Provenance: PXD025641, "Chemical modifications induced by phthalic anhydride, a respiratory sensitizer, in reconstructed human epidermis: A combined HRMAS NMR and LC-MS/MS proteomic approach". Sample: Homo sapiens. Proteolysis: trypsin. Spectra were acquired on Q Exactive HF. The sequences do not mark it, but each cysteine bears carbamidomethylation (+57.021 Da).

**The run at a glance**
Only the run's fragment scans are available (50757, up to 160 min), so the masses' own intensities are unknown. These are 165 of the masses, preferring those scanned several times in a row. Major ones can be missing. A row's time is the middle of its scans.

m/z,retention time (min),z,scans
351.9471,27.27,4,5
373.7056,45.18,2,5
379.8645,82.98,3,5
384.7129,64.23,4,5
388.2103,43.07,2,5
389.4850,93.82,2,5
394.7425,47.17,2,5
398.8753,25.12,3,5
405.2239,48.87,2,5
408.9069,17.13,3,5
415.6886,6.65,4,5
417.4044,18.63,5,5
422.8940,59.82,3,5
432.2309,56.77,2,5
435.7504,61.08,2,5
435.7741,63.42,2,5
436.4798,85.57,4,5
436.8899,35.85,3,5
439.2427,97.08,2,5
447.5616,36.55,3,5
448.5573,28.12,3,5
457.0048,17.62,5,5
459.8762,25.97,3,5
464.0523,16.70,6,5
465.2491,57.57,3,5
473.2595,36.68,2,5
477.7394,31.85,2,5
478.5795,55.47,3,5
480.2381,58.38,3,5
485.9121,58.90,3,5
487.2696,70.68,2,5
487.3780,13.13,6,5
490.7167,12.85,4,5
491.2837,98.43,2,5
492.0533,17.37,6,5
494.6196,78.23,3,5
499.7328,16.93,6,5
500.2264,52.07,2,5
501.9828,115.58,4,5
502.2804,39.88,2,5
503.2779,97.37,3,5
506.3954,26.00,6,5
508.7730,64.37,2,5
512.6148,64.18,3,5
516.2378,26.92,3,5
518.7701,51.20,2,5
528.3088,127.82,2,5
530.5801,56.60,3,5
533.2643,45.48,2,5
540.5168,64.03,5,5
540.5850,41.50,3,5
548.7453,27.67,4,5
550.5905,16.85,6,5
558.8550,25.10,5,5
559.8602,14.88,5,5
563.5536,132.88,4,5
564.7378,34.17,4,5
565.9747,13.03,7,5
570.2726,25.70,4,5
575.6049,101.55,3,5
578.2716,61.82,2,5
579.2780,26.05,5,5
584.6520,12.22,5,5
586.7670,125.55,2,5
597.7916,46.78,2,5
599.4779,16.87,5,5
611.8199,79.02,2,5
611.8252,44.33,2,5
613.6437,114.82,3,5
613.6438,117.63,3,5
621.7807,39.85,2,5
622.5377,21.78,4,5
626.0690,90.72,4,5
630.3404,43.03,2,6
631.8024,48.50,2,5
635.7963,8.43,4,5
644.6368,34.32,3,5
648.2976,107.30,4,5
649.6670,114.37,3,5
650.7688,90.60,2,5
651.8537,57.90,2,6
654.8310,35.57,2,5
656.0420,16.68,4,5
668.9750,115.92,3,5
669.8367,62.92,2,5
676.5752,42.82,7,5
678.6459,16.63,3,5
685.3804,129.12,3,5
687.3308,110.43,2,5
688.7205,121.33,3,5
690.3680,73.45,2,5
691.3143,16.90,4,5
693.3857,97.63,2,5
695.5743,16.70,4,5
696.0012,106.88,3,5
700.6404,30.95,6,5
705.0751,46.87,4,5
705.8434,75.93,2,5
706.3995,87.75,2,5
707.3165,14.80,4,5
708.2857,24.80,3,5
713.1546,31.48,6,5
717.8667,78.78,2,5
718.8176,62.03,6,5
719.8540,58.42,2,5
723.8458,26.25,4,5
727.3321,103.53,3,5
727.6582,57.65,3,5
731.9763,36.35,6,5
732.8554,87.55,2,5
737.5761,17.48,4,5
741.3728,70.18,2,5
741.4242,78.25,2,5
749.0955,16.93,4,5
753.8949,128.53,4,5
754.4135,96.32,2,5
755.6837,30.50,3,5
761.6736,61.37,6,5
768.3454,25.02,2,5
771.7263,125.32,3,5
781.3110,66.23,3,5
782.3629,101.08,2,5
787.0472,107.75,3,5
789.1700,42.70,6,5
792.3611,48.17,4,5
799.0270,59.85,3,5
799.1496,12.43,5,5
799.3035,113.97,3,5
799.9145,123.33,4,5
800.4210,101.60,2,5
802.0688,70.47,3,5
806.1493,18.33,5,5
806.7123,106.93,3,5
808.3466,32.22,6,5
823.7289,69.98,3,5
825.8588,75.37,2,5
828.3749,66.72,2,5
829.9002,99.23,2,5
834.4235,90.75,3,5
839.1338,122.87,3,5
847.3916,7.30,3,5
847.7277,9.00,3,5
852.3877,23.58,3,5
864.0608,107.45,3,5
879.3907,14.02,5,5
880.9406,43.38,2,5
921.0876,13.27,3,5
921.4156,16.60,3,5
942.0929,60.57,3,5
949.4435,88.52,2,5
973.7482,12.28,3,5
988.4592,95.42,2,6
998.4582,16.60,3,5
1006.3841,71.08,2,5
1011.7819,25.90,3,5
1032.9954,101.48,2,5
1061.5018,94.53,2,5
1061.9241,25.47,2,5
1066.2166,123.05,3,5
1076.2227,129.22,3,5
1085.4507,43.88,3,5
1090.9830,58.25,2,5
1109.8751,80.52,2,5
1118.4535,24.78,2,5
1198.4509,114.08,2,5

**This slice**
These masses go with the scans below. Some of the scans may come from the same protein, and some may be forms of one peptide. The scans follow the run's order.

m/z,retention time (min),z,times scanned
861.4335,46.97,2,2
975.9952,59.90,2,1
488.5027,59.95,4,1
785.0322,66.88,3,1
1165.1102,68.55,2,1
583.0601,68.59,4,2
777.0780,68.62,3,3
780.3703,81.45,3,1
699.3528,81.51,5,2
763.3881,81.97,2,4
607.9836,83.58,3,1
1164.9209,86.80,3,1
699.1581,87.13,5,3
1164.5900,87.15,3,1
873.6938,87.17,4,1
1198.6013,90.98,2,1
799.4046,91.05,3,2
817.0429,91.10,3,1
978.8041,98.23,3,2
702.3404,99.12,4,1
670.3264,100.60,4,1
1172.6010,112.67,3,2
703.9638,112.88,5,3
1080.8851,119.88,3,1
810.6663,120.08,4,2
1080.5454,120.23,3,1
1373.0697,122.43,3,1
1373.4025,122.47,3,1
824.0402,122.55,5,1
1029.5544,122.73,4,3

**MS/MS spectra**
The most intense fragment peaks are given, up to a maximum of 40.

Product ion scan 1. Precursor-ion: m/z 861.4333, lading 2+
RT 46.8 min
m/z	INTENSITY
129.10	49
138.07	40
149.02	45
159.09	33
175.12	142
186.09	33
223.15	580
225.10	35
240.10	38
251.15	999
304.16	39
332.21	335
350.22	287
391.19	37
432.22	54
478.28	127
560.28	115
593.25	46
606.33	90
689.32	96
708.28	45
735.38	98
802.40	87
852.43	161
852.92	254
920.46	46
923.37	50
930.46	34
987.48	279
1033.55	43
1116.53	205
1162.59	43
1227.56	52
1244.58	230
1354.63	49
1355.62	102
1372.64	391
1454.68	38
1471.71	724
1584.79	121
Rank 1: HLVQQEGQLEQQER (prob. 0.99)
From: Involucrin (IVL, P07476)
Ion assignments:
175.12  y1
186.09  int(GQ)
223.15  a2
251.15  b2
304.16  y2
332.21  b3-H2O
350.22  b3
432.22  y3
478.28  b4
560.28  y4
606.33  b5
689.32  y5
735.38  b6
802.40  y6
852.43  precursor-H2O^2
852.92  precursor-NH3^2
920.46  b8
930.46  y7
987.48  y8
1033.55  b9
1116.53  y9
1162.59  b10
1227.56  y10-NH3
1244.58  y10
1354.63  y11-H2O
1355.62  y11-NH3
1372.64  y11
1454.68  y12-NH3
1471.71  y12
1584.79  y13

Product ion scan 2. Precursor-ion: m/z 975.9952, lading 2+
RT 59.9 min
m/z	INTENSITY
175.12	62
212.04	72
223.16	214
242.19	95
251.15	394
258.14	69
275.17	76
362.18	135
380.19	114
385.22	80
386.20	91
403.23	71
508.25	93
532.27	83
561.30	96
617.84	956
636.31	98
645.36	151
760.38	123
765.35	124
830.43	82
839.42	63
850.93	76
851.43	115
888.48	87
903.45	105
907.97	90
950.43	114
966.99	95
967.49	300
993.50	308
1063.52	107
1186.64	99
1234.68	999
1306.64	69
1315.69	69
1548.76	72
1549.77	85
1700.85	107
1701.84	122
Rank 1: HLEQQEGQLKDLEQQK (prob. 0.99)
From: Involucrin (IVL, P07476)
Ion assignments:
223.16  a2
242.19  int(LK)
251.15  b2
258.14  y2-NH3
275.17  y2
362.18  b3-H2O
380.19  b3
385.22  y3-H2O
386.20  y3-NH3
403.23  y3
508.25  b4
532.27  y4
636.31  b5
645.36  y5
760.38  y6
765.35  b6
850.93  y14^2
851.43  y14^2 isotope
888.48  y7
950.43  b8
966.99  precursor-H2O^2
967.49  precursor-NH3^2
1063.52  b9
1186.64  y10
1306.64  b11
1315.69  y11
1548.76  b13
1549.77  b13 isotope
1700.85  y14
1701.84  y14 isotope

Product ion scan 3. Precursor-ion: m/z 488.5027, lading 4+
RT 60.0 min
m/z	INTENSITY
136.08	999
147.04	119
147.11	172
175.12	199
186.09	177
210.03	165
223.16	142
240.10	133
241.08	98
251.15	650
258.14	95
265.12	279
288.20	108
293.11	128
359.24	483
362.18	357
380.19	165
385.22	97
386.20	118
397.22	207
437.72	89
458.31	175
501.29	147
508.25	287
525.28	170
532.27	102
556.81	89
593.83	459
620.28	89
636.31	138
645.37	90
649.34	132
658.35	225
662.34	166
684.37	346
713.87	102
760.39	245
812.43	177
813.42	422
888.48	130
Same neutral mass as scan 2, in a different charge state and at about the same time. The peaks in common include scan 2's b2, b3, b4, b5, y4, y6 and y7.
Rank 1: HLEQQEGQLKDLEQQK (prob. 0.99)
From: Involucrin (IVL, P07476)
Ion assignments:
147.11  y1
186.09  int(GQ)
223.16  a2
251.15  b2
258.14  y2-NH3
362.18  b3-H2O
380.19  b3
385.22  y3-H2O
386.20  y3-NH3
501.29  y8^2
508.25  b4
532.27  y4
556.81  y9-NH3^2
593.83  y10^2
636.31  b5
649.34  y11-H2O^2
658.35  y11^2
713.87  y12-NH3^2
760.39  y6
888.48  y7

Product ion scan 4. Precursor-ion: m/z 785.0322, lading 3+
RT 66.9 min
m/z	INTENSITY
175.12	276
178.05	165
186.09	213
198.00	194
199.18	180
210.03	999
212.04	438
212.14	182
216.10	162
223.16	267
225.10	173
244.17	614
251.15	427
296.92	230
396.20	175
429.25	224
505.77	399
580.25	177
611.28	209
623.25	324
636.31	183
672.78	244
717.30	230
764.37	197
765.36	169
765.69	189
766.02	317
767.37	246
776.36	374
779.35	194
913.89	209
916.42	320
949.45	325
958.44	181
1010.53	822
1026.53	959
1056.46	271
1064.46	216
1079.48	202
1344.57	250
Rank 1: HLEQQQGQLEVPEQQVGQPK + an iron(III) ion in place of three protons (+52.911 Da) (site open) (prob. 0.40)
From: Involucrin (IVL, P07476), if the peptide is right
Ion assignments:
223.16  a2
244.17  y2
251.15  b2
429.25  y4
505.77  y9^2
636.31  b5
764.37  b6
779.35  precursor-NH3^3
949.45  b8
1010.53  y9

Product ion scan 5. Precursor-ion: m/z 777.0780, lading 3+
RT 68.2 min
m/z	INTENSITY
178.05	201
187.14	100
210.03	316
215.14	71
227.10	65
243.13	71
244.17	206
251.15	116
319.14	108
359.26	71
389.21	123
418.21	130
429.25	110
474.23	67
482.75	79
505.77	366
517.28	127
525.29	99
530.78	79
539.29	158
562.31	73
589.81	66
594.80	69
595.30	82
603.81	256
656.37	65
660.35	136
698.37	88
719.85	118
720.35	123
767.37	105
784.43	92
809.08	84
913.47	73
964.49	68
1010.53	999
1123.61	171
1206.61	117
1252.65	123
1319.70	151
Rank 1: HLEKQEAQLELPEQQVGQPK (prob. 0.99)
From: Involucrin (IVL, P07476)
Ion assignments:
215.14  int(LE-CO)
227.10  int(PE)
243.13  int(LE)
244.17  y2
251.15  b2
429.25  y4
474.23  b8-NH3^2
482.75  b8^2
505.77  y9^2
530.78  b9-NH3^2
539.29  b9^2
562.31  y10^2
594.80  b10-H2O^2
595.30  b10-NH3^2
603.81  b10^2
656.37  y6
660.35  b11^2
784.43  y7
913.47  y8
964.49  b8
1010.53  y9
1123.61  y10
1206.61  b10
1252.65  y11
1319.70  b11

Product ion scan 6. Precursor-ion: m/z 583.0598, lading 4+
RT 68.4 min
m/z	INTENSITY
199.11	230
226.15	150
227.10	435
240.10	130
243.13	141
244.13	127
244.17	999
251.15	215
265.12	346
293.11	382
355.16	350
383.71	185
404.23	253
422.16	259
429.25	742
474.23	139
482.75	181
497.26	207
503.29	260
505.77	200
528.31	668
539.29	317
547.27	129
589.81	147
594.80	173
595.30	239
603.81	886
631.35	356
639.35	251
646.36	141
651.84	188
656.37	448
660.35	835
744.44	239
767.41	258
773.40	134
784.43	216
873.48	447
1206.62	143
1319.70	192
The same neutral mass as scan 5, in a different charge state and at about the same time. The peaks in common include that scan's b10^2, b11, b11^2, y2, y4, y6, y7 and y9^2.
Rank 1: HLEKQEAQLELPEQQVGQPK (prob. 0.99)
From: Involucrin (IVL, P07476)
Ion assignments:
199.11  int(PE-CO)
226.15  y2-H2O
227.10  int(PE)
243.13  int(LE)
244.17  y2
251.15  b2
355.16  int(PEQ)
429.25  y4
474.23  b8-NH3^2
482.75  b8^2
497.26  y9-NH3^2
505.77  y9^2
528.31  y5
539.29  b9^2
594.80  b10-H2O^2
595.30  b10-NH3^2
603.81  b10^2
639.35  y6-NH3
651.84  b11-NH3^2
656.37  y6
660.35  b11^2
767.41  y7-NH3
773.40  b13^2
784.43  y7
1206.62  b10
1319.70  b11

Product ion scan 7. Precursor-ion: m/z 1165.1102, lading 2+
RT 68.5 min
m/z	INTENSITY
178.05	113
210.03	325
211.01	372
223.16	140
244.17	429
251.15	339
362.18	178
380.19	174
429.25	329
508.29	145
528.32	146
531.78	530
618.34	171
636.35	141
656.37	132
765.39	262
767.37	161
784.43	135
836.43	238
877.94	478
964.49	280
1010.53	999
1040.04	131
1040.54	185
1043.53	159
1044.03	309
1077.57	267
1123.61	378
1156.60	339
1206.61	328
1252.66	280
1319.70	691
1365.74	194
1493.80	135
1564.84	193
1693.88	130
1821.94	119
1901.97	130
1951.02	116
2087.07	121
Same neutral mass as scan 6, at another charge and at about the same time. Recurring here: that scan's b2, b10, b11, y2, y4, y5, y6 and y7.
Rank 1: HLEKQEAQLELPEQQVGQPK (prob. 0.99)
From: Involucrin (IVL, P07476)
Ion assignments:
223.16  a2
244.17  y2
251.15  b2
362.18  b3-H2O
380.19  b3
429.25  y4
508.29  b4
528.32  y5
618.34  b5-H2O
636.35  b5
656.37  y6
765.39  b6
784.43  y7
836.43  b7
964.49  b8
1010.53  y9
1040.04  y18^2
1040.54  y18^2 isotope
1043.53  b18^2
1044.03  b18^2 isotope
1077.57  b9
1123.61  y10
1156.60  precursor-NH3^2
1206.61  b10
1252.66  y11
1319.70  b11
1365.74  y12
1493.80  y13
1564.84  y14
1693.88  y15
1821.94  y16

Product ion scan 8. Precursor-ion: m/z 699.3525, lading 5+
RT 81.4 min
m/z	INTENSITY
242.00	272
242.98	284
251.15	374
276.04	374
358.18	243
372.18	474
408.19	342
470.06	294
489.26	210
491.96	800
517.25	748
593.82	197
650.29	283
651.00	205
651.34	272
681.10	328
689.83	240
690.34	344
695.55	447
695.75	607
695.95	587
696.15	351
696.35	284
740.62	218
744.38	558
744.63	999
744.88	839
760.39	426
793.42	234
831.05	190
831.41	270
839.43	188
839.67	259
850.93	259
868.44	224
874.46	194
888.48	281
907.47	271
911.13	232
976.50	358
Rank 1: HLEHPEQQDGQLKHLEQQEGQLKDLEQQK via the M+2 peak (prob. 0.90)
From: Involucrin (IVL, P07476)
Ion assignments:
251.15  b2
372.18  b6^2
489.26  a4
517.25  b4
593.82  y10^2
650.29  b11^2
651.00  y16^3
651.34  y16^3 isotope
695.55  precursor-NH3^5
695.75  precursor-NH3^5 isotope
695.95  precursor-NH3^5 2nd isotope
696.15  precursor-NH3^5 3rd isotope
760.39  y6
850.93  y14^2
888.48  y7
907.47  y15^2
911.13  b23^3

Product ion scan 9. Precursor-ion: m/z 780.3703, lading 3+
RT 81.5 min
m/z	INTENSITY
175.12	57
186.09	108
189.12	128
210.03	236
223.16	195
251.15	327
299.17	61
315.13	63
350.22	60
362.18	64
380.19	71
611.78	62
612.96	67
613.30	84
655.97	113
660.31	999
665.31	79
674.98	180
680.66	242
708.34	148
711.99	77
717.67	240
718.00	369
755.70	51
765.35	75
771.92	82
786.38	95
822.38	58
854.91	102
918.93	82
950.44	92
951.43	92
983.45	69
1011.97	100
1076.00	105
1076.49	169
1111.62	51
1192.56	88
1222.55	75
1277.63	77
Rank 1: HLEQQEGQLEHLEHQEGQLG (prob. 0.99)
From: Involucrin (IVL, P07476)
Ion assignments:
189.12  y2
223.16  a2
251.15  b2
299.17  y3-H2O
315.13  int(QEG)
362.18  b3-H2O
380.19  b3
613.30  y6-H2O
665.31  b11^2
765.35  b6
786.38  b13^2
822.38  b7
854.91  b14^2
918.93  b15^2
950.44  b8
983.45  b16^2
1011.97  b17^2
1076.00  b18^2
1076.49  b18^2 isotope
1192.56  b10

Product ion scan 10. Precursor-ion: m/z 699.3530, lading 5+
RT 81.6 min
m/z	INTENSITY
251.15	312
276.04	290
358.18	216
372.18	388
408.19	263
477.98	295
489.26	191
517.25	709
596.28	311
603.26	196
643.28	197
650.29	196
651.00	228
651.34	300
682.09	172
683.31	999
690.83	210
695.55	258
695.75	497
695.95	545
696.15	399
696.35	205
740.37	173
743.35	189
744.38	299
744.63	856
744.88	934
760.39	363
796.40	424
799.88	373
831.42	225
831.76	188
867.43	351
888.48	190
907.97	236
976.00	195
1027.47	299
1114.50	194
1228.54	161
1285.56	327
Rank 1: HLEHPEQQDGQLKHLEQQEGQLKDLEQQK via the M+2 peak (prob. 0.90)
From: Involucrin (IVL, P07476)
Ion assignments:
251.15  b2
372.18  b6^2
489.26  a4
517.25  b4
650.29  b11^2
651.00  y16^3
651.34  y16^3 isotope
695.55  precursor-NH3^5
695.75  precursor-NH3^5 isotope
695.95  precursor-NH3^5 2nd isotope
696.15  precursor-NH3^5 3rd isotope
743.35  b6
760.39  y6
831.42  y21^3
888.48  y7
976.00  y16^2
1114.50  b9

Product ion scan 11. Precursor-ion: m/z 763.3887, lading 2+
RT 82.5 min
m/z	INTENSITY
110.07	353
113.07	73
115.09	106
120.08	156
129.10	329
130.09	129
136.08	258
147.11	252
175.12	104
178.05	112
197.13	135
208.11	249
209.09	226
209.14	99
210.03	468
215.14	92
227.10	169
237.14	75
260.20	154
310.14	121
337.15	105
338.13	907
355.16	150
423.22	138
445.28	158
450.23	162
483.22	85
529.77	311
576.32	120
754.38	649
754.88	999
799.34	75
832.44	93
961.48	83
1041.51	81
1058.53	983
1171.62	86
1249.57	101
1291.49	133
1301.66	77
Rank 1: QPELPEQQMGQLK (prob. 0.99)
From: Involucrin (IVL, P07476)
Ion assignments:
129.10  y1-H2O
130.09  y1-NH3
147.11  y1
208.11  b2-H2O
209.09  b2-NH3
227.10  int(PE)
260.20  y2
337.15  b3-H2O
338.13  b3-NH3
355.16  b3
445.28  y4
450.23  b4-H2O
483.22  int(PEQQ)
529.77  y9^2
754.38  precursor-H2O^2
754.88  precursor-H2O^2 isotope
832.44  y7
961.48  y8
1041.51  y9-NH3
1058.53  y9
1171.62  y10

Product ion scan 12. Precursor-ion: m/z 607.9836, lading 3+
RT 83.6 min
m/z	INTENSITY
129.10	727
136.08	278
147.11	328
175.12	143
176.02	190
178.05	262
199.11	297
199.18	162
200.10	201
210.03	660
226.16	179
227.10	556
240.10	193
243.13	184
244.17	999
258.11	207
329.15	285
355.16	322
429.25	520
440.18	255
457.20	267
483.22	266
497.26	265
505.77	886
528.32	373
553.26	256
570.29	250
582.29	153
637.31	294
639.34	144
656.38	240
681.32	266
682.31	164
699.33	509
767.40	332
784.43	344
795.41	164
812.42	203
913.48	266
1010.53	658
Compared with scan 7, the neutral mass is about 507.28 Da lighter. The peaks in common include scan 7's y2, y4, y5, y6, y7 and y9. Moved by the same mass: that scan's b6 to 258.11 (b2 here), b7 to 329.15 (b3 here), b8 to 457.20 (b4 here), b9 to 570.29 (b5 here), b10 to 699.33 (b6 here).
Rank 1: QEAQLELPEQQVGQPK (prob. 0.99)
From: Involucrin (IVL, P07476)
Ion assignments:
129.10  y1-H2O
147.11  y1
199.11  int(PE-CO)
200.10  int(AQ)
226.16  y2-H2O
227.10  int(PE)
240.10  b2-H2O
243.13  int(LE)
244.17  y2
258.11  b2
329.15  b3
355.16  int(PEQ)
429.25  y4
440.18  b4-NH3
457.20  b4
483.22  int(PEQQ)
497.26  y9-NH3^2
505.77  y9^2
528.32  y5
553.26  b5-NH3
570.29  b5
582.29  int(PEQQV)
639.34  y6-NH3
656.38  y6
681.32  b6-H2O
682.31  b6-NH3
699.33  b6
784.43  y7
812.42  b7
913.48  y8
1010.53  y9

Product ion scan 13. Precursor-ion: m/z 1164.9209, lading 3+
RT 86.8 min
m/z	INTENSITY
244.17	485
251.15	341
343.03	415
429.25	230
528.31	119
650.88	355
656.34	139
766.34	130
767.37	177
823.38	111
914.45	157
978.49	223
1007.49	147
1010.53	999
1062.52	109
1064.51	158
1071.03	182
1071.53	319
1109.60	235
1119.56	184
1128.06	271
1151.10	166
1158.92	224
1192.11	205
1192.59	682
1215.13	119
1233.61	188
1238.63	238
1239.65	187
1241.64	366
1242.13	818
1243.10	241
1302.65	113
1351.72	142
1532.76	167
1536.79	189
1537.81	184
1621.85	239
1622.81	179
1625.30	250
Rank 1: HLEEQEGQLKHLEQQQGQ(deam)LEVPEQQVGQPK (prob. 0.35); or HLEEQEGQLKHLEQQQ(deam)GQLEVPEQQVGQPK (prob. 0.25); or HLEEQEGQLKHLEQQQGQLEVPEQQVGQPK via the M+1 peak (prob. 0.10); or HLEEQEGQLKHLEQ(deam)QQGQLEVPEQQVGQPK (prob. 0.05)
From: Involucrin (IVL, P07476), if the peptide is right
Ion assignments, taking the likeliest candidate:
244.17  y2
251.15  b2
429.25  y4
528.31  y5
766.34  b6
914.45  b15^2
978.49  b16^2
1010.53  y9
1062.52  b18-H2O^2
1064.51  b9
1071.53  b18^2
1109.60  y10
1119.56  b19-NH3^2
1128.06  b19^2
1158.92  precursor-H2O^3
1192.59  b10
1215.13  y21^2
1233.61  b21-NH3^2
1238.63  y11
1242.13  b21^2
1351.72  y12
1532.76  b26^2
1537.81  y14
1625.30  b28^2

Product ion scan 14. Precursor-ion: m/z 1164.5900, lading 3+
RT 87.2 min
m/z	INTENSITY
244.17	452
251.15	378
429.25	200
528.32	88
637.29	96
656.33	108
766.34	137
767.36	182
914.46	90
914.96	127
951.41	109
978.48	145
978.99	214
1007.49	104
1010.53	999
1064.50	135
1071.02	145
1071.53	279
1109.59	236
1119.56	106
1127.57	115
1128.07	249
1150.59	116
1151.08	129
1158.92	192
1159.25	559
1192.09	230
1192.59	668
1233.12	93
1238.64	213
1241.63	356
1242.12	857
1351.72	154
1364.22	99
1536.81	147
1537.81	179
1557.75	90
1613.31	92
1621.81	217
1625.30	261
Rank 1: HLEEQEGQLKHLEQQQGQLEVPEQQVGQPK (prob. 0.99)
From: Involucrin (IVL, P07476)
Ion assignments:
244.17  y2
251.15  b2
429.25  y4
528.32  y5
637.29  b5
656.33  b11-H2O^2
766.34  b6
914.46  b15^2
914.96  b15^2 isotope
951.41  b8
978.48  b16^2
978.99  b16^2 isotope
1010.53  y9
1064.50  b9
1071.02  b18^2
1071.53  b18^2 isotope
1109.59  y10
1127.57  b19^2
1128.07  b19^2 isotope
1150.59  y20^2
1158.92  precursor-NH3^3
1159.25  precursor-NH3^3 isotope
1192.09  b20^2
1192.59  b10
1233.12  b21-NH3^2
1238.64  y11
1241.63  b21^2
1242.12  b21^2 isotope
1351.72  y12
1536.81  y14
1537.81  y14 isotope

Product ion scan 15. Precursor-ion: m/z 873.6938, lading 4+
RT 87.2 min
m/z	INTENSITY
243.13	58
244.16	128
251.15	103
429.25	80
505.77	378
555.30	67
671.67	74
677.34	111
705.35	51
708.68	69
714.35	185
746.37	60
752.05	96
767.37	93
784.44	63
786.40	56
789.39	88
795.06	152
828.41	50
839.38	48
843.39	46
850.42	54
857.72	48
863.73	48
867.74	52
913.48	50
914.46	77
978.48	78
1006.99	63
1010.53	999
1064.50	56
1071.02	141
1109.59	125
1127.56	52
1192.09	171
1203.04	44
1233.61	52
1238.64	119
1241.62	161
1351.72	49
The same neutral mass as scan 14, in a different charge state and at about the same time. Recurring here: scan 14's b20^2, b21^2, y2, y4, y9, y10, y11 and y12.
Rank 1: HLEEQEGQLKHLEQQQGQLEVPEQQVGQPK (prob. 0.99)
From: Involucrin (IVL, P07476)
Ion assignments:
243.13  int(LE)
244.16  y2
251.15  b2
429.25  y4
505.77  y9^2
555.30  y10^2
671.67  b17^3
714.35  b18^3
752.05  b19^3
786.40  b13^2
795.06  b20^3
850.42  b14^2
913.48  y8
914.46  b15^2
978.48  b16^2
1006.99  b17^2
1010.53  y9
1064.50  b9
1071.02  b18^2
1109.59  y10
1127.56  b19^2
1192.09  b20^2
1238.64  y11
1241.62  b21^2
1351.72  y12

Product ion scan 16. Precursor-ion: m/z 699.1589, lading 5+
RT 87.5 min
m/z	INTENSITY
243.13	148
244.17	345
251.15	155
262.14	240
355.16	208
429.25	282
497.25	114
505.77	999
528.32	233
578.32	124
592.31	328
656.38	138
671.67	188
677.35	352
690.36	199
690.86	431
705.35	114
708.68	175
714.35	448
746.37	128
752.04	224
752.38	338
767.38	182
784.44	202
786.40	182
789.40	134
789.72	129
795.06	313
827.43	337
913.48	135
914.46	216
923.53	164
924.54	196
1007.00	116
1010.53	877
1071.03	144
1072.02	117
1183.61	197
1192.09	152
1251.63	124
Same neutral mass as scan 14, in a different charge state and at about the same time. Shared peaks include scan 14's b2, b15^2, b18^2, b20^2, y2, y4, y5 and y9.
Rank 1: HLEEQEGQLKHLEQQQGQLEVPEQQVGQPK (prob. 0.99)
From: Involucrin (IVL, P07476)
Ion assignments:
243.13  int(LE)
244.17  y2
251.15  b2
355.16  int(PEQ)
429.25  y4
497.25  y9-NH3^2
505.77  y9^2
528.32  y5
656.38  y6
671.67  b17^3
714.35  b18^3
752.04  b19^3
752.38  b19^3 isotope
784.44  y7
786.40  b13^2
795.06  b20^3
913.48  y8
914.46  b15^2
1007.00  b17^2
1010.53  y9
1071.03  b18^2
1192.09  b20^2

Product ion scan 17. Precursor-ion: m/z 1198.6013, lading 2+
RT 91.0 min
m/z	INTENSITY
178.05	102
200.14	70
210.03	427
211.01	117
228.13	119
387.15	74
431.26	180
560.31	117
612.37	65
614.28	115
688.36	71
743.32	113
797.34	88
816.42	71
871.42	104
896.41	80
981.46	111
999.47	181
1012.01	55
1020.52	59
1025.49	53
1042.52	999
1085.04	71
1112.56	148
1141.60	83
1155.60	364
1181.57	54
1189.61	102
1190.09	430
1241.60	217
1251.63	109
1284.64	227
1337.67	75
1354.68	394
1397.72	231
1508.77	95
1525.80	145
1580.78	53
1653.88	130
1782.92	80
Rank 1: NLEQEEKQLELPEQQEGQVK (prob. 0.99)
From: Involucrin (IVL, P07476)
Ion assignments:
200.14  a2
228.13  b2
431.26  y4
560.31  y5
614.28  b5
688.36  y6
743.32  b6
816.42  y7
871.42  b7
981.46  b8-H2O
999.47  b8
1012.01  y17-NH3^2
1020.52  y17^2
1025.49  y9-NH3
1042.52  y9
1085.04  y18^2
1112.56  b9
1155.60  y10
1189.61  precursor-H2O^2
1190.09  precursor-NH3^2
1241.60  b10
1284.64  y11
1337.67  b11-NH3
1354.68  b11
1397.72  y12
1508.77  y13-NH3
1525.80  y13
1580.78  b13
1653.88  y14
1782.92  y15

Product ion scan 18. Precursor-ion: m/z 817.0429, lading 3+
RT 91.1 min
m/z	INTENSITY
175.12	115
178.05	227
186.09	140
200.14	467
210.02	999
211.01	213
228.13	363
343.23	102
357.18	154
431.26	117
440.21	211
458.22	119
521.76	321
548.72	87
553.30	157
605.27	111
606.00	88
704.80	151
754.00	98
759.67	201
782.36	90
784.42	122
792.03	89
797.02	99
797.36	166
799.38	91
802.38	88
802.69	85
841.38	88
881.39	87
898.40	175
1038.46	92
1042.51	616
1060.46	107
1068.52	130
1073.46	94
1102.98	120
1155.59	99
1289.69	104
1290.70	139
Rank 1: NLEQEEKQLELPEQQEGQVK plus an iron(III) ion in place of three protons (+52.911 Da), site not determined (prob. 0.40)
From: Involucrin (IVL, P07476), if the peptide is right
Ion assignments:
200.14  a2
228.13  b2
357.18  b3
431.26  y4
521.76  y9^2
1038.46  y17-NH3^2
1042.51  y9
1102.98  y18-NH3^2
1155.59  y10

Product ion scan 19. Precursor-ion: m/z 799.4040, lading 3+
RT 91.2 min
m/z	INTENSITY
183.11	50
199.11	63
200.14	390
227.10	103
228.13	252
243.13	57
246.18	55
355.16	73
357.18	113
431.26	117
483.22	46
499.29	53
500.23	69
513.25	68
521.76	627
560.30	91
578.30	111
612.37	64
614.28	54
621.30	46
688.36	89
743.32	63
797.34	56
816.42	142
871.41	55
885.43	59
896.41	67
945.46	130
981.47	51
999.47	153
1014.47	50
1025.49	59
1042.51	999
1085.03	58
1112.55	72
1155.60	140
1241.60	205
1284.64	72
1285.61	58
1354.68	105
The same neutral mass as scan 17, in a different charge state and at about the same time. Shared peaks include that scan's y4, y5, y6, y7, y9, y10, y11 and y18^2.
Rank 1: NLEQEEKQLELPEQQEGQVK (prob. 0.99)
From: Involucrin (IVL, P07476)
Ion assignments:
199.11  int(PE-CO)
200.14  a2
227.10  int(PE)
228.13  b2
243.13  int(LE)
246.18  y2
355.16  int(PEQ)
357.18  b3
431.26  y4
483.22  int(PEQQ)
499.29  int(EKQL)
500.23  b8^2
513.25  y9-NH3^2
521.76  y9^2
560.30  y5
578.30  y10^2
614.28  b5
621.30  b10^2
688.36  y6
743.32  b6
816.42  y7
871.41  b7
945.46  y8
999.47  b8
1025.49  y9-NH3
1042.51  y9
1085.03  y18^2
1112.55  b9
1155.60  y10
1241.60  b10
1284.64  y11
1354.68  b11

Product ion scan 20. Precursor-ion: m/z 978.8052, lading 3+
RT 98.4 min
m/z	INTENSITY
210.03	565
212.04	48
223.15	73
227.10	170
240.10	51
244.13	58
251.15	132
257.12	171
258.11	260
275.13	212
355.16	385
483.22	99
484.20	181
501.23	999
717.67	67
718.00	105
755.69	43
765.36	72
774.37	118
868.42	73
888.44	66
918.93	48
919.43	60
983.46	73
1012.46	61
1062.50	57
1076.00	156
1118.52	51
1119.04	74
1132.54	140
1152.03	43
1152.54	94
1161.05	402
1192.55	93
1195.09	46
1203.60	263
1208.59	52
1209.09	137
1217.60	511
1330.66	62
Compared with scan 9, the neutral mass is about 595.30 Da heavier. The peaks in common include scan 9's b2, b6, b10, b15^2, b16^2 and b18^2.
Rank 1: HLEQQEGQLEHLEHQEGQLGLPEQQ (prob. 0.90)
From: Involucrin (IVL, P07476)
Ion assignments:
223.15  a2
227.10  int(PE)
251.15  b2
257.12  y2-H2O
258.11  y2-NH3
275.13  y2
355.16  int(PEQ)
483.22  y4-H2O
484.20  y4-NH3
501.23  y4
765.36  b6
918.93  b15^2
919.43  b15^2 isotope
983.46  b16^2
1076.00  b18^2
1132.54  b19^2
1152.03  b20-H2O^2
1152.54  b20-NH3^2
1161.05  b20^2
1192.55  b10
1208.59  y11-H2O
1209.09  b21-NH3^2
1217.60  b21^2
1330.66  b23^2

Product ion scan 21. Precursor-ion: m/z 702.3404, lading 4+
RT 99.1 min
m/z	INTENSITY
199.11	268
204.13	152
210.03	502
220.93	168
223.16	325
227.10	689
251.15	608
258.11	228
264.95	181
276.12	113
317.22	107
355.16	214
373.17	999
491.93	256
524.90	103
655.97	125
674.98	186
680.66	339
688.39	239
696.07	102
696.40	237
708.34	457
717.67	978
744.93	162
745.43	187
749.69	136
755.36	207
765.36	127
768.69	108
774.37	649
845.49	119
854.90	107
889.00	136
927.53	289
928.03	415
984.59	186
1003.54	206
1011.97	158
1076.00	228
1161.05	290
Against scan 20, the neutral mass is about 128.06 Da lighter. Shared peaks include scan 20's b2, b6, b18^2 and b20^2. Shifted by that mass, divided by the ion's charge: scan 20's b15^2 to 854.90 (b14^2 here), y4 to 373.17 (y3 here).
Rank 1: HLEQQEGQLEHLEHQEGQLGLPEQ (prob. 0.90)
From: Involucrin (IVL, P07476)
Ion assignments:
199.11  int(PE-CO)
223.16  a2
227.10  int(PE)
251.15  b2
258.11  y2-H2O
276.12  y2
355.16  y3-H2O
373.17  y3
655.97  b16^3
674.98  b17^3
717.67  b18^3
755.36  b19^3
765.36  b6
774.37  b20^3
854.90  b14^2
1011.97  b17^2
1076.00  b18^2
1161.05  b20^2

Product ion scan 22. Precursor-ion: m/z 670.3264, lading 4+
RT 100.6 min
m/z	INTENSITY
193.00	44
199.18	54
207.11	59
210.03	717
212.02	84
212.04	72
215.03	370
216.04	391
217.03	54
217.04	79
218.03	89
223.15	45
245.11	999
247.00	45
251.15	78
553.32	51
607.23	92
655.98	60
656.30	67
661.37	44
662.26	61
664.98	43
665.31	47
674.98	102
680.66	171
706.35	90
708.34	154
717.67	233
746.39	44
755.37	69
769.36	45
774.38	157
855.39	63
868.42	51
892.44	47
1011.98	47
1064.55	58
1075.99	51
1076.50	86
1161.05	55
Rank 1: HLEQQEGQLEHLEHQEGQLGLPE (prob. 0.40)
From: Involucrin (IVL, P07476), if the peptide is right
Ion assignments:
223.15  a2
245.11  y2
251.15  b2
655.98  b16^3
656.30  b11-H2O^2
665.31  b11^2
674.98  b17^3
717.67  b18^3
755.37  b19^3
774.38  b20^3
1011.98  b17^2
1075.99  b18^2
1161.05  b20^2

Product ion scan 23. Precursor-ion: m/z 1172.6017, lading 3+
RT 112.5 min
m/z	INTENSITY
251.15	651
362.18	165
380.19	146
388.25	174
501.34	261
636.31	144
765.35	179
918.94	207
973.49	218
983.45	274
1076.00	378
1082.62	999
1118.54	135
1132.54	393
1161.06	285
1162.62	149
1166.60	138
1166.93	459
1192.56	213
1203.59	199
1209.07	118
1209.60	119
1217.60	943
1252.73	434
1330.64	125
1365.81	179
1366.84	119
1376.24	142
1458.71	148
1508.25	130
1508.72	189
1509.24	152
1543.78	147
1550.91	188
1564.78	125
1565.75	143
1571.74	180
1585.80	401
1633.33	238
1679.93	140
Compared with scan 20, the neutral mass is about 581.39 Da heavier. Shared peaks include scan 20's b10, b15^2, b16^2, b18^2, b19^2, b20^2, b21^2 and b23^2. Shifted by that mass: that scan's y4 to 1082.62 (y9 here).
Rank 1: HLEQQEGQLEHLEHQEGQLGLPEQQVLQLK (prob. 0.99)
From: Involucrin (IVL, P07476)
Ion assignments:
251.15  b2
362.18  b3-H2O
380.19  b3
388.25  y3
501.34  y4
636.31  b5
765.35  b6
918.94  b15^2
983.45  b16^2
1076.00  b18^2
1082.62  y9
1132.54  b19^2
1161.06  b20^2
1162.62  y20^2
1166.60  precursor-H2O^3
1166.93  precursor-NH3^3
1192.56  b10
1209.07  b21-NH3^2
1217.60  b21^2
1252.73  y11
1330.64  b23^2
1365.81  y12
1376.24  y24^2
1458.71  b25^2
1508.25  b26^2
1550.91  y14
1564.78  b27^2
1571.74  b13
1633.33  y28^2
1679.93  y15

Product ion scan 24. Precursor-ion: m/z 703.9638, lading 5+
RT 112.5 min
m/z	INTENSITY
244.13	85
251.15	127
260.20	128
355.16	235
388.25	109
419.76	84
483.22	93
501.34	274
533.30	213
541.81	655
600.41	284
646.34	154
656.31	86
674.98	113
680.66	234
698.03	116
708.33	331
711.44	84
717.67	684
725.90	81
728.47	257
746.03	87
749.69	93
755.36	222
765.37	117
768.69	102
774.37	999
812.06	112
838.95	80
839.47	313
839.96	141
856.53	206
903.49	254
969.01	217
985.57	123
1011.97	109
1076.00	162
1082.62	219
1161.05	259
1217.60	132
Same neutral mass as scan 23, in a different charge state and at about the same time. Shared peaks include scan 23's b2, b18^2, b20^2, b21^2, y3, y4 and y9.
Rank 1: HLEQQEGQLEHLEHQEGQLGLPEQQVLQLK (prob. 0.90)
From: Involucrin (IVL, P07476)
Ion assignments:
251.15  b2
260.20  y2
355.16  int(PEQ)
388.25  y3
483.22  int(PEQQ)
501.34  y4
533.30  y9-NH3^2
541.81  y9^2
600.41  y5
656.31  b11-H2O^2
674.98  b17^3
711.44  y6-NH3
717.67  b18^3
728.47  y6
755.36  b19^3
774.37  b20^3
812.06  b21^3
856.53  y7
985.57  y8
1011.97  b17^2
1076.00  b18^2
1082.62  y9
1161.05  b20^2
1217.60  b21^2

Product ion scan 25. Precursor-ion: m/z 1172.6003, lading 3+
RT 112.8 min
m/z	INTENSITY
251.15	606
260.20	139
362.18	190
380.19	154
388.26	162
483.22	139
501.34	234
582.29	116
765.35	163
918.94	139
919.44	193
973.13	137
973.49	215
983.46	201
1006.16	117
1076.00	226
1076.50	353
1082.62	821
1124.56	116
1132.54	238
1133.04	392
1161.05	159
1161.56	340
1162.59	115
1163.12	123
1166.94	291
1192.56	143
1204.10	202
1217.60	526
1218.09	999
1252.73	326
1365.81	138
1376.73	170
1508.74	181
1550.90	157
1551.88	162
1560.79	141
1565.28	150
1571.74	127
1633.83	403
The same neutral mass as scan 24, in a different charge state and at about the same time. Shared peaks include that scan's b2, b18^2, b20^2, b21^2, y2, y3, y4 and y9.
Rank 1: HLEQQEGQLEHLEHQEGQLGLPEQQVLQLK (prob. 0.90)
From: Involucrin (IVL, P07476)
Ion assignments:
251.15  b2
260.20  y2
362.18  b3-H2O
380.19  b3
388.26  y3
483.22  int(PEQQ)
501.34  y4
582.29  int(PEQQV)
765.35  b6
918.94  b15^2
919.44  b15^2 isotope
983.46  b16^2
1076.00  b18^2
1076.50  b18^2 isotope
1082.62  y9
1132.54  b19^2
1133.04  b19^2 isotope
1161.05  b20^2
1161.56  b20^2 isotope
1166.94  precursor-NH3^3
1192.56  b10
1217.60  b21^2
1218.09  b21^2 isotope
1252.73  y11
1365.81  y12
1550.90  y14
1571.74  b13

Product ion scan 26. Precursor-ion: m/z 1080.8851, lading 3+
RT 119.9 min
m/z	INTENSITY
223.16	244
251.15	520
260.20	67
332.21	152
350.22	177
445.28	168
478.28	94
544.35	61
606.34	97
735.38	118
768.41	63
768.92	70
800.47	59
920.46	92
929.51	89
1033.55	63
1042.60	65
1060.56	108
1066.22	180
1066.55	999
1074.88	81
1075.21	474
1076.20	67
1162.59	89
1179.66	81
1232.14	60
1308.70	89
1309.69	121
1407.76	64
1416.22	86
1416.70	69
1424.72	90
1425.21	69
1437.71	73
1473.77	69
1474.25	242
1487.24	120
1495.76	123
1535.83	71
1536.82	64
Rank 1: HLVQQEGQLEQQ(deam)ERQVEHLEQQVGQLK via the M+1 peak (prob. 0.30); or HLVQQEGQLEQ(deam)QERQVEHLEQQVGQLK via the M+1 peak (prob. 0.25); or HLVQQEGQLEQQERQ(deam)VEHLEQQVGQLK via the M+1 peak (prob. 0.25); or HLVQQEGQLEQQERQVEHLEQQVGQLK via the M+2 peak (prob. 0.10)
The 1 Da shift has two readings: isotope or deamidation.
From: Involucrin (IVL, P07476)
Ion assignments, taking the likeliest candidate:
223.16  a2
251.15  b2
260.20  y2
332.21  b3-H2O
350.22  b3
445.28  y4
478.28  b4
544.35  y5
606.34  b5
735.38  b6
768.41  y13^2
768.92  y13^2 isotope
800.47  y7
920.46  b8
929.51  y8
1033.55  b9
1042.60  y9
1074.88  precursor-NH3^3
1075.21  precursor-NH3^3 isotope
1162.59  b10
1179.66  y10
1308.70  y11
1407.76  y12

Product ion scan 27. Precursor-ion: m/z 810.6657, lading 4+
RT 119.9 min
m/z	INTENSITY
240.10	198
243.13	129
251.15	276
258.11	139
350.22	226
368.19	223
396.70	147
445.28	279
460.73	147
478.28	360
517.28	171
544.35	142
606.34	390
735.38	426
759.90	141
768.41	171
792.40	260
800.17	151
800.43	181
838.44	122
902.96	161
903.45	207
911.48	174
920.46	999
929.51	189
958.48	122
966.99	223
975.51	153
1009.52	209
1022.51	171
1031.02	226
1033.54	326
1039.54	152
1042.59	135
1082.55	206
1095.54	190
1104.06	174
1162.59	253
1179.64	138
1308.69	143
Against scan 1, the neutral mass is about 1517.78 Da heavier. Recurring here: that scan's b2, b3, b4, b5, b6, b8, b9 and b10.
Rank 1: HLVQQEGQLEQQER(cit)QVEHLEQQVGQLK (prob. 0.90)
From: Involucrin (IVL, P07476)
Ion assignments:
240.10  int(QE-H2O)
243.13  int(LE)
251.15  b2
258.11  int(QE)
350.22  b3
368.19  b6^2
396.70  b7^2
445.28  y4
460.73  b8^2
478.28  b4
517.28  b9^2
544.35  y5
606.34  b5
735.38  b6
759.90  y13-NH3^2
768.41  y13^2
792.40  b7
838.44  y14-NH3^2
902.96  y15-NH3^2
911.48  y15^2
920.46  b8
929.51  y8
966.99  y16-NH3^2
975.51  y16^2
1031.02  y17-NH3^2
1033.54  b9
1039.54  y17^2
1042.59  y9
1095.54  y18-NH3^2
1104.06  y18^2
1162.59  b10
1179.64  y10
1308.69  y11

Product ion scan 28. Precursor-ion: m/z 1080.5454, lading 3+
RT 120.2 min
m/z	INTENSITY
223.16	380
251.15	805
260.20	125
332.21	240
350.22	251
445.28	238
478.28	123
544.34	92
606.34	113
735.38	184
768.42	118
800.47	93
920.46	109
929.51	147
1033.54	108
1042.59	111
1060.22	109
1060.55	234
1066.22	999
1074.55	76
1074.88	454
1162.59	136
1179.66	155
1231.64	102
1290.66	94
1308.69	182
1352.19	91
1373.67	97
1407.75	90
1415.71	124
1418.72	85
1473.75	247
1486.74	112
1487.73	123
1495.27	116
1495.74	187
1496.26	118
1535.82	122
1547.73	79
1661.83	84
The same neutral mass as scan 27, at another charge and at about the same time. Shared peaks include scan 27's b10, y4, y5, y8, y9, y10, y11 and y13^2.
Rank 1: HLVQQEGQLEQQER(cit)QVEHLEQQVGQLK (prob. 0.90)
From: Involucrin (IVL, P07476)
Ion assignments:
223.16  a2
251.15  b2
260.20  y2
332.21  b3-H2O
350.22  b3
445.28  y4
478.28  b4
544.34  y5
606.34  b5
735.38  b6
768.42  y13^2
800.47  y7
920.46  b8
929.51  y8
1033.54  b9
1042.59  y9
1074.55  precursor-H2O^3
1074.88  precursor-NH3^3
1162.59  b10
1179.66  y10
1290.66  b11
1308.69  y11
1407.75  y12
1418.72  b12
1486.74  y25-NH3^2
1495.27  y25^2
1535.82  y13
1547.73  b13

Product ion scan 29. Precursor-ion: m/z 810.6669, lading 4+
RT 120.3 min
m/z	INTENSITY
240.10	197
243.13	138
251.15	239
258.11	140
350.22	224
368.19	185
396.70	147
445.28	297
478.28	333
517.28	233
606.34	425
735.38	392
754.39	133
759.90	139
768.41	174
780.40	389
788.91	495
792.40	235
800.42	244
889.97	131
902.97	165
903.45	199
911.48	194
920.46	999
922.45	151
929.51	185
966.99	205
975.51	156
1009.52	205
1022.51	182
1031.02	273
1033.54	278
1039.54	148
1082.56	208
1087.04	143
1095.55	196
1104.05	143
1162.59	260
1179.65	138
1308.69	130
Same precursor as scan 27 and at about the same time. The peaks in common include scan 27's y8, y10, y11, y13^2, y15^2, y16^2, y17^2 and y18^2.
Rank 1: HLVQQEGQLEQQER(cit)QVEHLEQQVGQLK (prob. 0.90)
From: Involucrin (IVL, P07476)
Ion assignments:
240.10  int(QE-H2O)
243.13  int(LE)
251.15  b2
258.11  int(QE)
350.22  b3
368.19  b6^2
396.70  b7^2
445.28  y4
478.28  b4
517.28  b9^2
606.34  b5
735.38  b6
759.90  y13-NH3^2
768.41  y13^2
792.40  b7
902.97  y15-NH3^2
911.48  y15^2
920.46  b8
929.51  y8
966.99  y16-NH3^2
975.51  y16^2
1031.02  y17-NH3^2
1033.54  b9
1039.54  y17^2
1095.55  y18-NH3^2
1104.05  y18^2
1162.59  b10
1179.65  y10
1308.69  y11

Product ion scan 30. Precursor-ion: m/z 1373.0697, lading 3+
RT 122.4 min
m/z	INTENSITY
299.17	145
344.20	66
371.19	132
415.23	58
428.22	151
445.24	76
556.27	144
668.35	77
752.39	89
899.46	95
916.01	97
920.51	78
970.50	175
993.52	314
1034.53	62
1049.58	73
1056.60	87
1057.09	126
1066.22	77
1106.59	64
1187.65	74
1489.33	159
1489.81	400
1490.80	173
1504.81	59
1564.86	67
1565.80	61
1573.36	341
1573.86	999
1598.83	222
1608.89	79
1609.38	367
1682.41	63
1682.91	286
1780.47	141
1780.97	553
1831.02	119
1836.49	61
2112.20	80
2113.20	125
Rank 1: GQLEQPVFAPAPGQVQ(deam)DIQPALPTKGEVLLPVEHQQQK via the M+1 peak (prob. 0.25); or GQLEQPVFAPAPGQ(deam)VQDIQPALPTKGEVLLPVEHQQQK via the M+1 peak (prob. 0.25); or GQLEQPVFAPAPGQVQDIQ(deam)PALPTKGEVLLPVEHQQQK via the M+1 peak (prob. 0.20); or GQLEQPVFAPAPGQVQDIQPALPTKGEVLLPVEHQQQK via the M+2 peak (prob. 0.20)
The 1 Da shift has two readings: isotope or deamidation.
From: Involucrin (IVL, P07476)
Ion assignments, taking the likeliest candidate:
299.17  b3
344.20  int(PVF)
371.19  int(QLE)
415.23  int(PVFA)
428.22  b4
556.27  b5
668.35  y5
752.39  b7
899.46  b8
916.01  y16^2
970.50  b9
993.52  y8
1056.60  y19^2
1057.09  y19^2 isotope
1106.59  y9
1489.81  y27^2
1504.81  y13
1564.86  y29-H2O^2
1573.86  y29^2
1609.38  y30^2
1682.91  y31^2
1780.97  y33^2
1831.02  y16
1836.49  y34-NH3^2
2112.20  y19
2113.20  y19 isotope

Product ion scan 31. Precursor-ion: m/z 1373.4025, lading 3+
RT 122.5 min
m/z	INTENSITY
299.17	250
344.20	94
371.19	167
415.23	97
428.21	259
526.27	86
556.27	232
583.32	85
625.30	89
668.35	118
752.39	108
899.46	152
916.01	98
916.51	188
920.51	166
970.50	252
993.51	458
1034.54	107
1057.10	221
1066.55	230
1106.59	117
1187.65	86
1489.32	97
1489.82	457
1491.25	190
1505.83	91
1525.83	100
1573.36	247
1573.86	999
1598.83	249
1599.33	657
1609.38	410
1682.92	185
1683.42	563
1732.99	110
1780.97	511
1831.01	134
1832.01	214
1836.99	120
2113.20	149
Rank 1: GQLEQPVFAPAPGQVQ(deam)DIQPALPTKGEVLLPVEHQQQK via the M+2 peak (prob. 0.35); or GQLEQPVFAPAPGQ(deam)VQDIQPALPTKGEVLLPVEHQQQK via the M+2 peak (prob. 0.30); or GQLEQPVFAPAPGQVQDIQ(deam)PALPTKGEVLLPVEHQQQK via the M+2 peak (prob. 0.25)
From: Involucrin (IVL, P07476)
Ion assignments, taking the likeliest candidate:
299.17  b3
344.20  int(PVF)
371.19  int(QLE)
415.23  int(PVFA)
428.21  b4
556.27  b5
668.35  y5
752.39  b7
899.46  b8
916.01  y16^2
916.51  y16^2 isotope
970.50  b9
993.51  y8
1106.59  y9
1489.82  y27^2
1505.83  b29^2
1573.86  y29^2
1609.38  y30^2
1682.92  y31^2
1683.42  y31^2 isotope
1780.97  y33^2
1831.01  y16
1832.01  y16 isotope

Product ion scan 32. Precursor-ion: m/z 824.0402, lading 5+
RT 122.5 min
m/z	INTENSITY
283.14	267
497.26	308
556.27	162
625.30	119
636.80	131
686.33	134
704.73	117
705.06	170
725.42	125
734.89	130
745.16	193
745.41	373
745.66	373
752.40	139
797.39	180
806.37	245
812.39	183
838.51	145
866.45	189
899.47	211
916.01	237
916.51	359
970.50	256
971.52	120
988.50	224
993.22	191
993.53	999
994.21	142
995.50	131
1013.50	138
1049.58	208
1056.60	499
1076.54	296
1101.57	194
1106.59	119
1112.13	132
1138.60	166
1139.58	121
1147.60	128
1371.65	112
Rank 1: GQLEQPVFAPAPGQ(deam)VQDIQPALPTKGEVLLPVEHQQQK (prob. 0.25); or GQLEQPVFAPAPGQVQ(deam)DIQPALPTKGEVLLPVEHQQQK (prob. 0.25); or GQLEQPVFAPAPGQVQDIQ(deam)PALPTKGEVLLPVEHQQQK (prob. 0.20); or GQLEQPVFAPAPGQVQDIQPALPTKGEVLLPVEHQQQK via the M+1 peak (prob. 0.20)
From: Involucrin (IVL, P07476)
Ion assignments, taking the likeliest candidate:
497.26  y8^2
556.27  b5
704.73  y19^3
705.06  y19^3 isotope
752.40  b7
797.39  y6
899.47  b8
916.01  y16^2
916.51  y16^2 isotope
970.50  b9
993.53  y8
1049.58  y29^3
1056.60  y19^2
1106.59  y9
1112.13  y20-NH3^2
1138.60  b11

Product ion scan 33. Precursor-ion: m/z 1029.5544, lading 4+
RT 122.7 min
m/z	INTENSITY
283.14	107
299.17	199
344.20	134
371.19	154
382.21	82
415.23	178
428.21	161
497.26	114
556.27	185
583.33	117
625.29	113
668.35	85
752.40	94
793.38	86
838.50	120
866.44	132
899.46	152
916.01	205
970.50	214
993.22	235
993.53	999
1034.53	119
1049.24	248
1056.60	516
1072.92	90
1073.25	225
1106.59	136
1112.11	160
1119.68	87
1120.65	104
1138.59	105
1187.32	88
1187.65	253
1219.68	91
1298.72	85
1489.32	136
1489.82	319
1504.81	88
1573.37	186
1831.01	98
Rank 1: GQLEQPVFAPAPGQVQDIQPALPTKGEVLLPVEHQQQK (prob. 0.90)
From: Involucrin (IVL, P07476)
Ion assignments:
283.14  int(PGQ)
299.17  b3
344.20  int(PVF)
371.19  int(QLE)
382.21  int(PGQV)
415.23  int(PVFA)
428.21  b4
497.26  y8^2
556.27  b5
583.33  int(PVFAPA)
625.29  int(PGQVQD)
668.35  y5
752.40  b7
899.46  b8
916.01  y16^2
970.50  b9
993.22  y27^3
993.53  y8
1049.24  y29^3
1056.60  y19^2
1072.92  y30^3
1073.25  y30^3 isotope
1106.59  y9
1112.11  y20-NH3^2
1138.59  b11
1187.32  y33^3
1187.65  y33^3 isotope
1219.68  y10
1298.72  y23^2
1489.32  y27^2
1489.82  y27^2 isotope
1504.81  y13
1573.37  y29^2
1831.01  y16

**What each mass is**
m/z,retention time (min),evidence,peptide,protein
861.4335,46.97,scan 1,HLVQQEGQLEQQER,IVL
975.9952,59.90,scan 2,HLEQQEGQLKDLEQQK,IVL
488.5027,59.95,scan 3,HLEQQEGQLKDLEQQK,IVL
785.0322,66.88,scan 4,"HLEQQQGQLEVPEQQVGQPK plus an iron(III) ion in place of three protons (+52.911 Da), site not determined (only a guess)","IVL, if the peptide is right"
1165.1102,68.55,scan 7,HLEKQEAQLELPEQQVGQPK,IVL
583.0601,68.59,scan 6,HLEKQEAQLELPEQQVGQPK,IVL
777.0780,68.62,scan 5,HLEKQEAQLELPEQQVGQPK,IVL
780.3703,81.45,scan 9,HLEQQEGQLEHLEHQEGQLG,IVL
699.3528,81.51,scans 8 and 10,HLEHPEQQDGQLKHLEQQEGQLKDLEQQK via the M+2 peak,IVL
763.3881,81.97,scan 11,QPELPEQQMGQLK,IVL
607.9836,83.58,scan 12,QEAQLELPEQQVGQPK,IVL
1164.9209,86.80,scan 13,HLEEQEGQLKHLEQQQGQ(deam)LEVPEQQVGQPK (only a guess),"IVL, if the peptide is right"
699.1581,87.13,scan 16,HLEEQEGQLKHLEQQQGQLEVPEQQVGQPK,IVL
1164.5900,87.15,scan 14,HLEEQEGQLKHLEQQQGQLEVPEQQVGQPK,IVL
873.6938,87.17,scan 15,HLEEQEGQLKHLEQQQGQLEVPEQQVGQPK,IVL
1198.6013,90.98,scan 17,NLEQEEKQLELPEQQEGQVK,IVL
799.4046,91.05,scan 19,NLEQEEKQLELPEQQEGQVK,IVL
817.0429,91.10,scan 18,NLEQEEKQLELPEQQEGQVK with an iron(III) ion in place of three protons (+52.911 Da) (unlocalised) (only a guess),"IVL, if the peptide is right"
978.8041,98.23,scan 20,HLEQQEGQLEHLEHQEGQLGLPEQQ,IVL
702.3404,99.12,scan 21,HLEQQEGQLEHLEHQEGQLGLPEQ,IVL
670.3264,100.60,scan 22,HLEQQEGQLEHLEHQEGQLGLPE (only a guess),"IVL, if the peptide is right"
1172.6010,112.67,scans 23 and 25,HLEQQEGQLEHLEHQEGQLGLPEQQVLQLK,IVL
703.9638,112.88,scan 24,HLEQQEGQLEHLEHQEGQLGLPEQQVLQLK,IVL
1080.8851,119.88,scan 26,HLVQQEGQLEQQ(deam)ERQVEHLEQQVGQLK via the M+1 peak (uncertain),IVL
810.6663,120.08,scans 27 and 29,HLVQQEGQLEQQER(cit)QVEHLEQQVGQLK,IVL
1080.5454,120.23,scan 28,HLVQQEGQLEQQER(cit)QVEHLEQQVGQLK,IVL
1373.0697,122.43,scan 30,GQLEQPVFAPAPGQVQ(deam)DIQPALPTKGEVLLPVEHQQQK via the M+1 peak (uncertain),IVL
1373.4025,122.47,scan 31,GQLEQPVFAPAPGQVQ(deam)DIQPALPTKGEVLLPVEHQQQK via the M+2 peak (uncertain),IVL
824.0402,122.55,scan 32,GQLEQPVFAPAPGQ(deam)VQDIQPALPTKGEVLLPVEHQQQK (modification uncertain),IVL
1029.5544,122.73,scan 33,GQLEQPVFAPAPGQVQDIQPALPTKGEVLLPVEHQQQK,IVL

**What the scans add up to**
- Scans 1, 2, 3, 5, 6, 7, 8, 9, 10, 11, 12, 14, 15, 16, 17, 19, 20, 21, 23, 24, 25, 26, 27, 28, 29, 30, 31, 32 and 33: 14 peptides of Involucrin (IVL, P07476). These scans cover residues 302-314, 345-374, 405-501 and 509-575 of its 585 residues. Scans 4, 13, 18 and 22 may belong here too.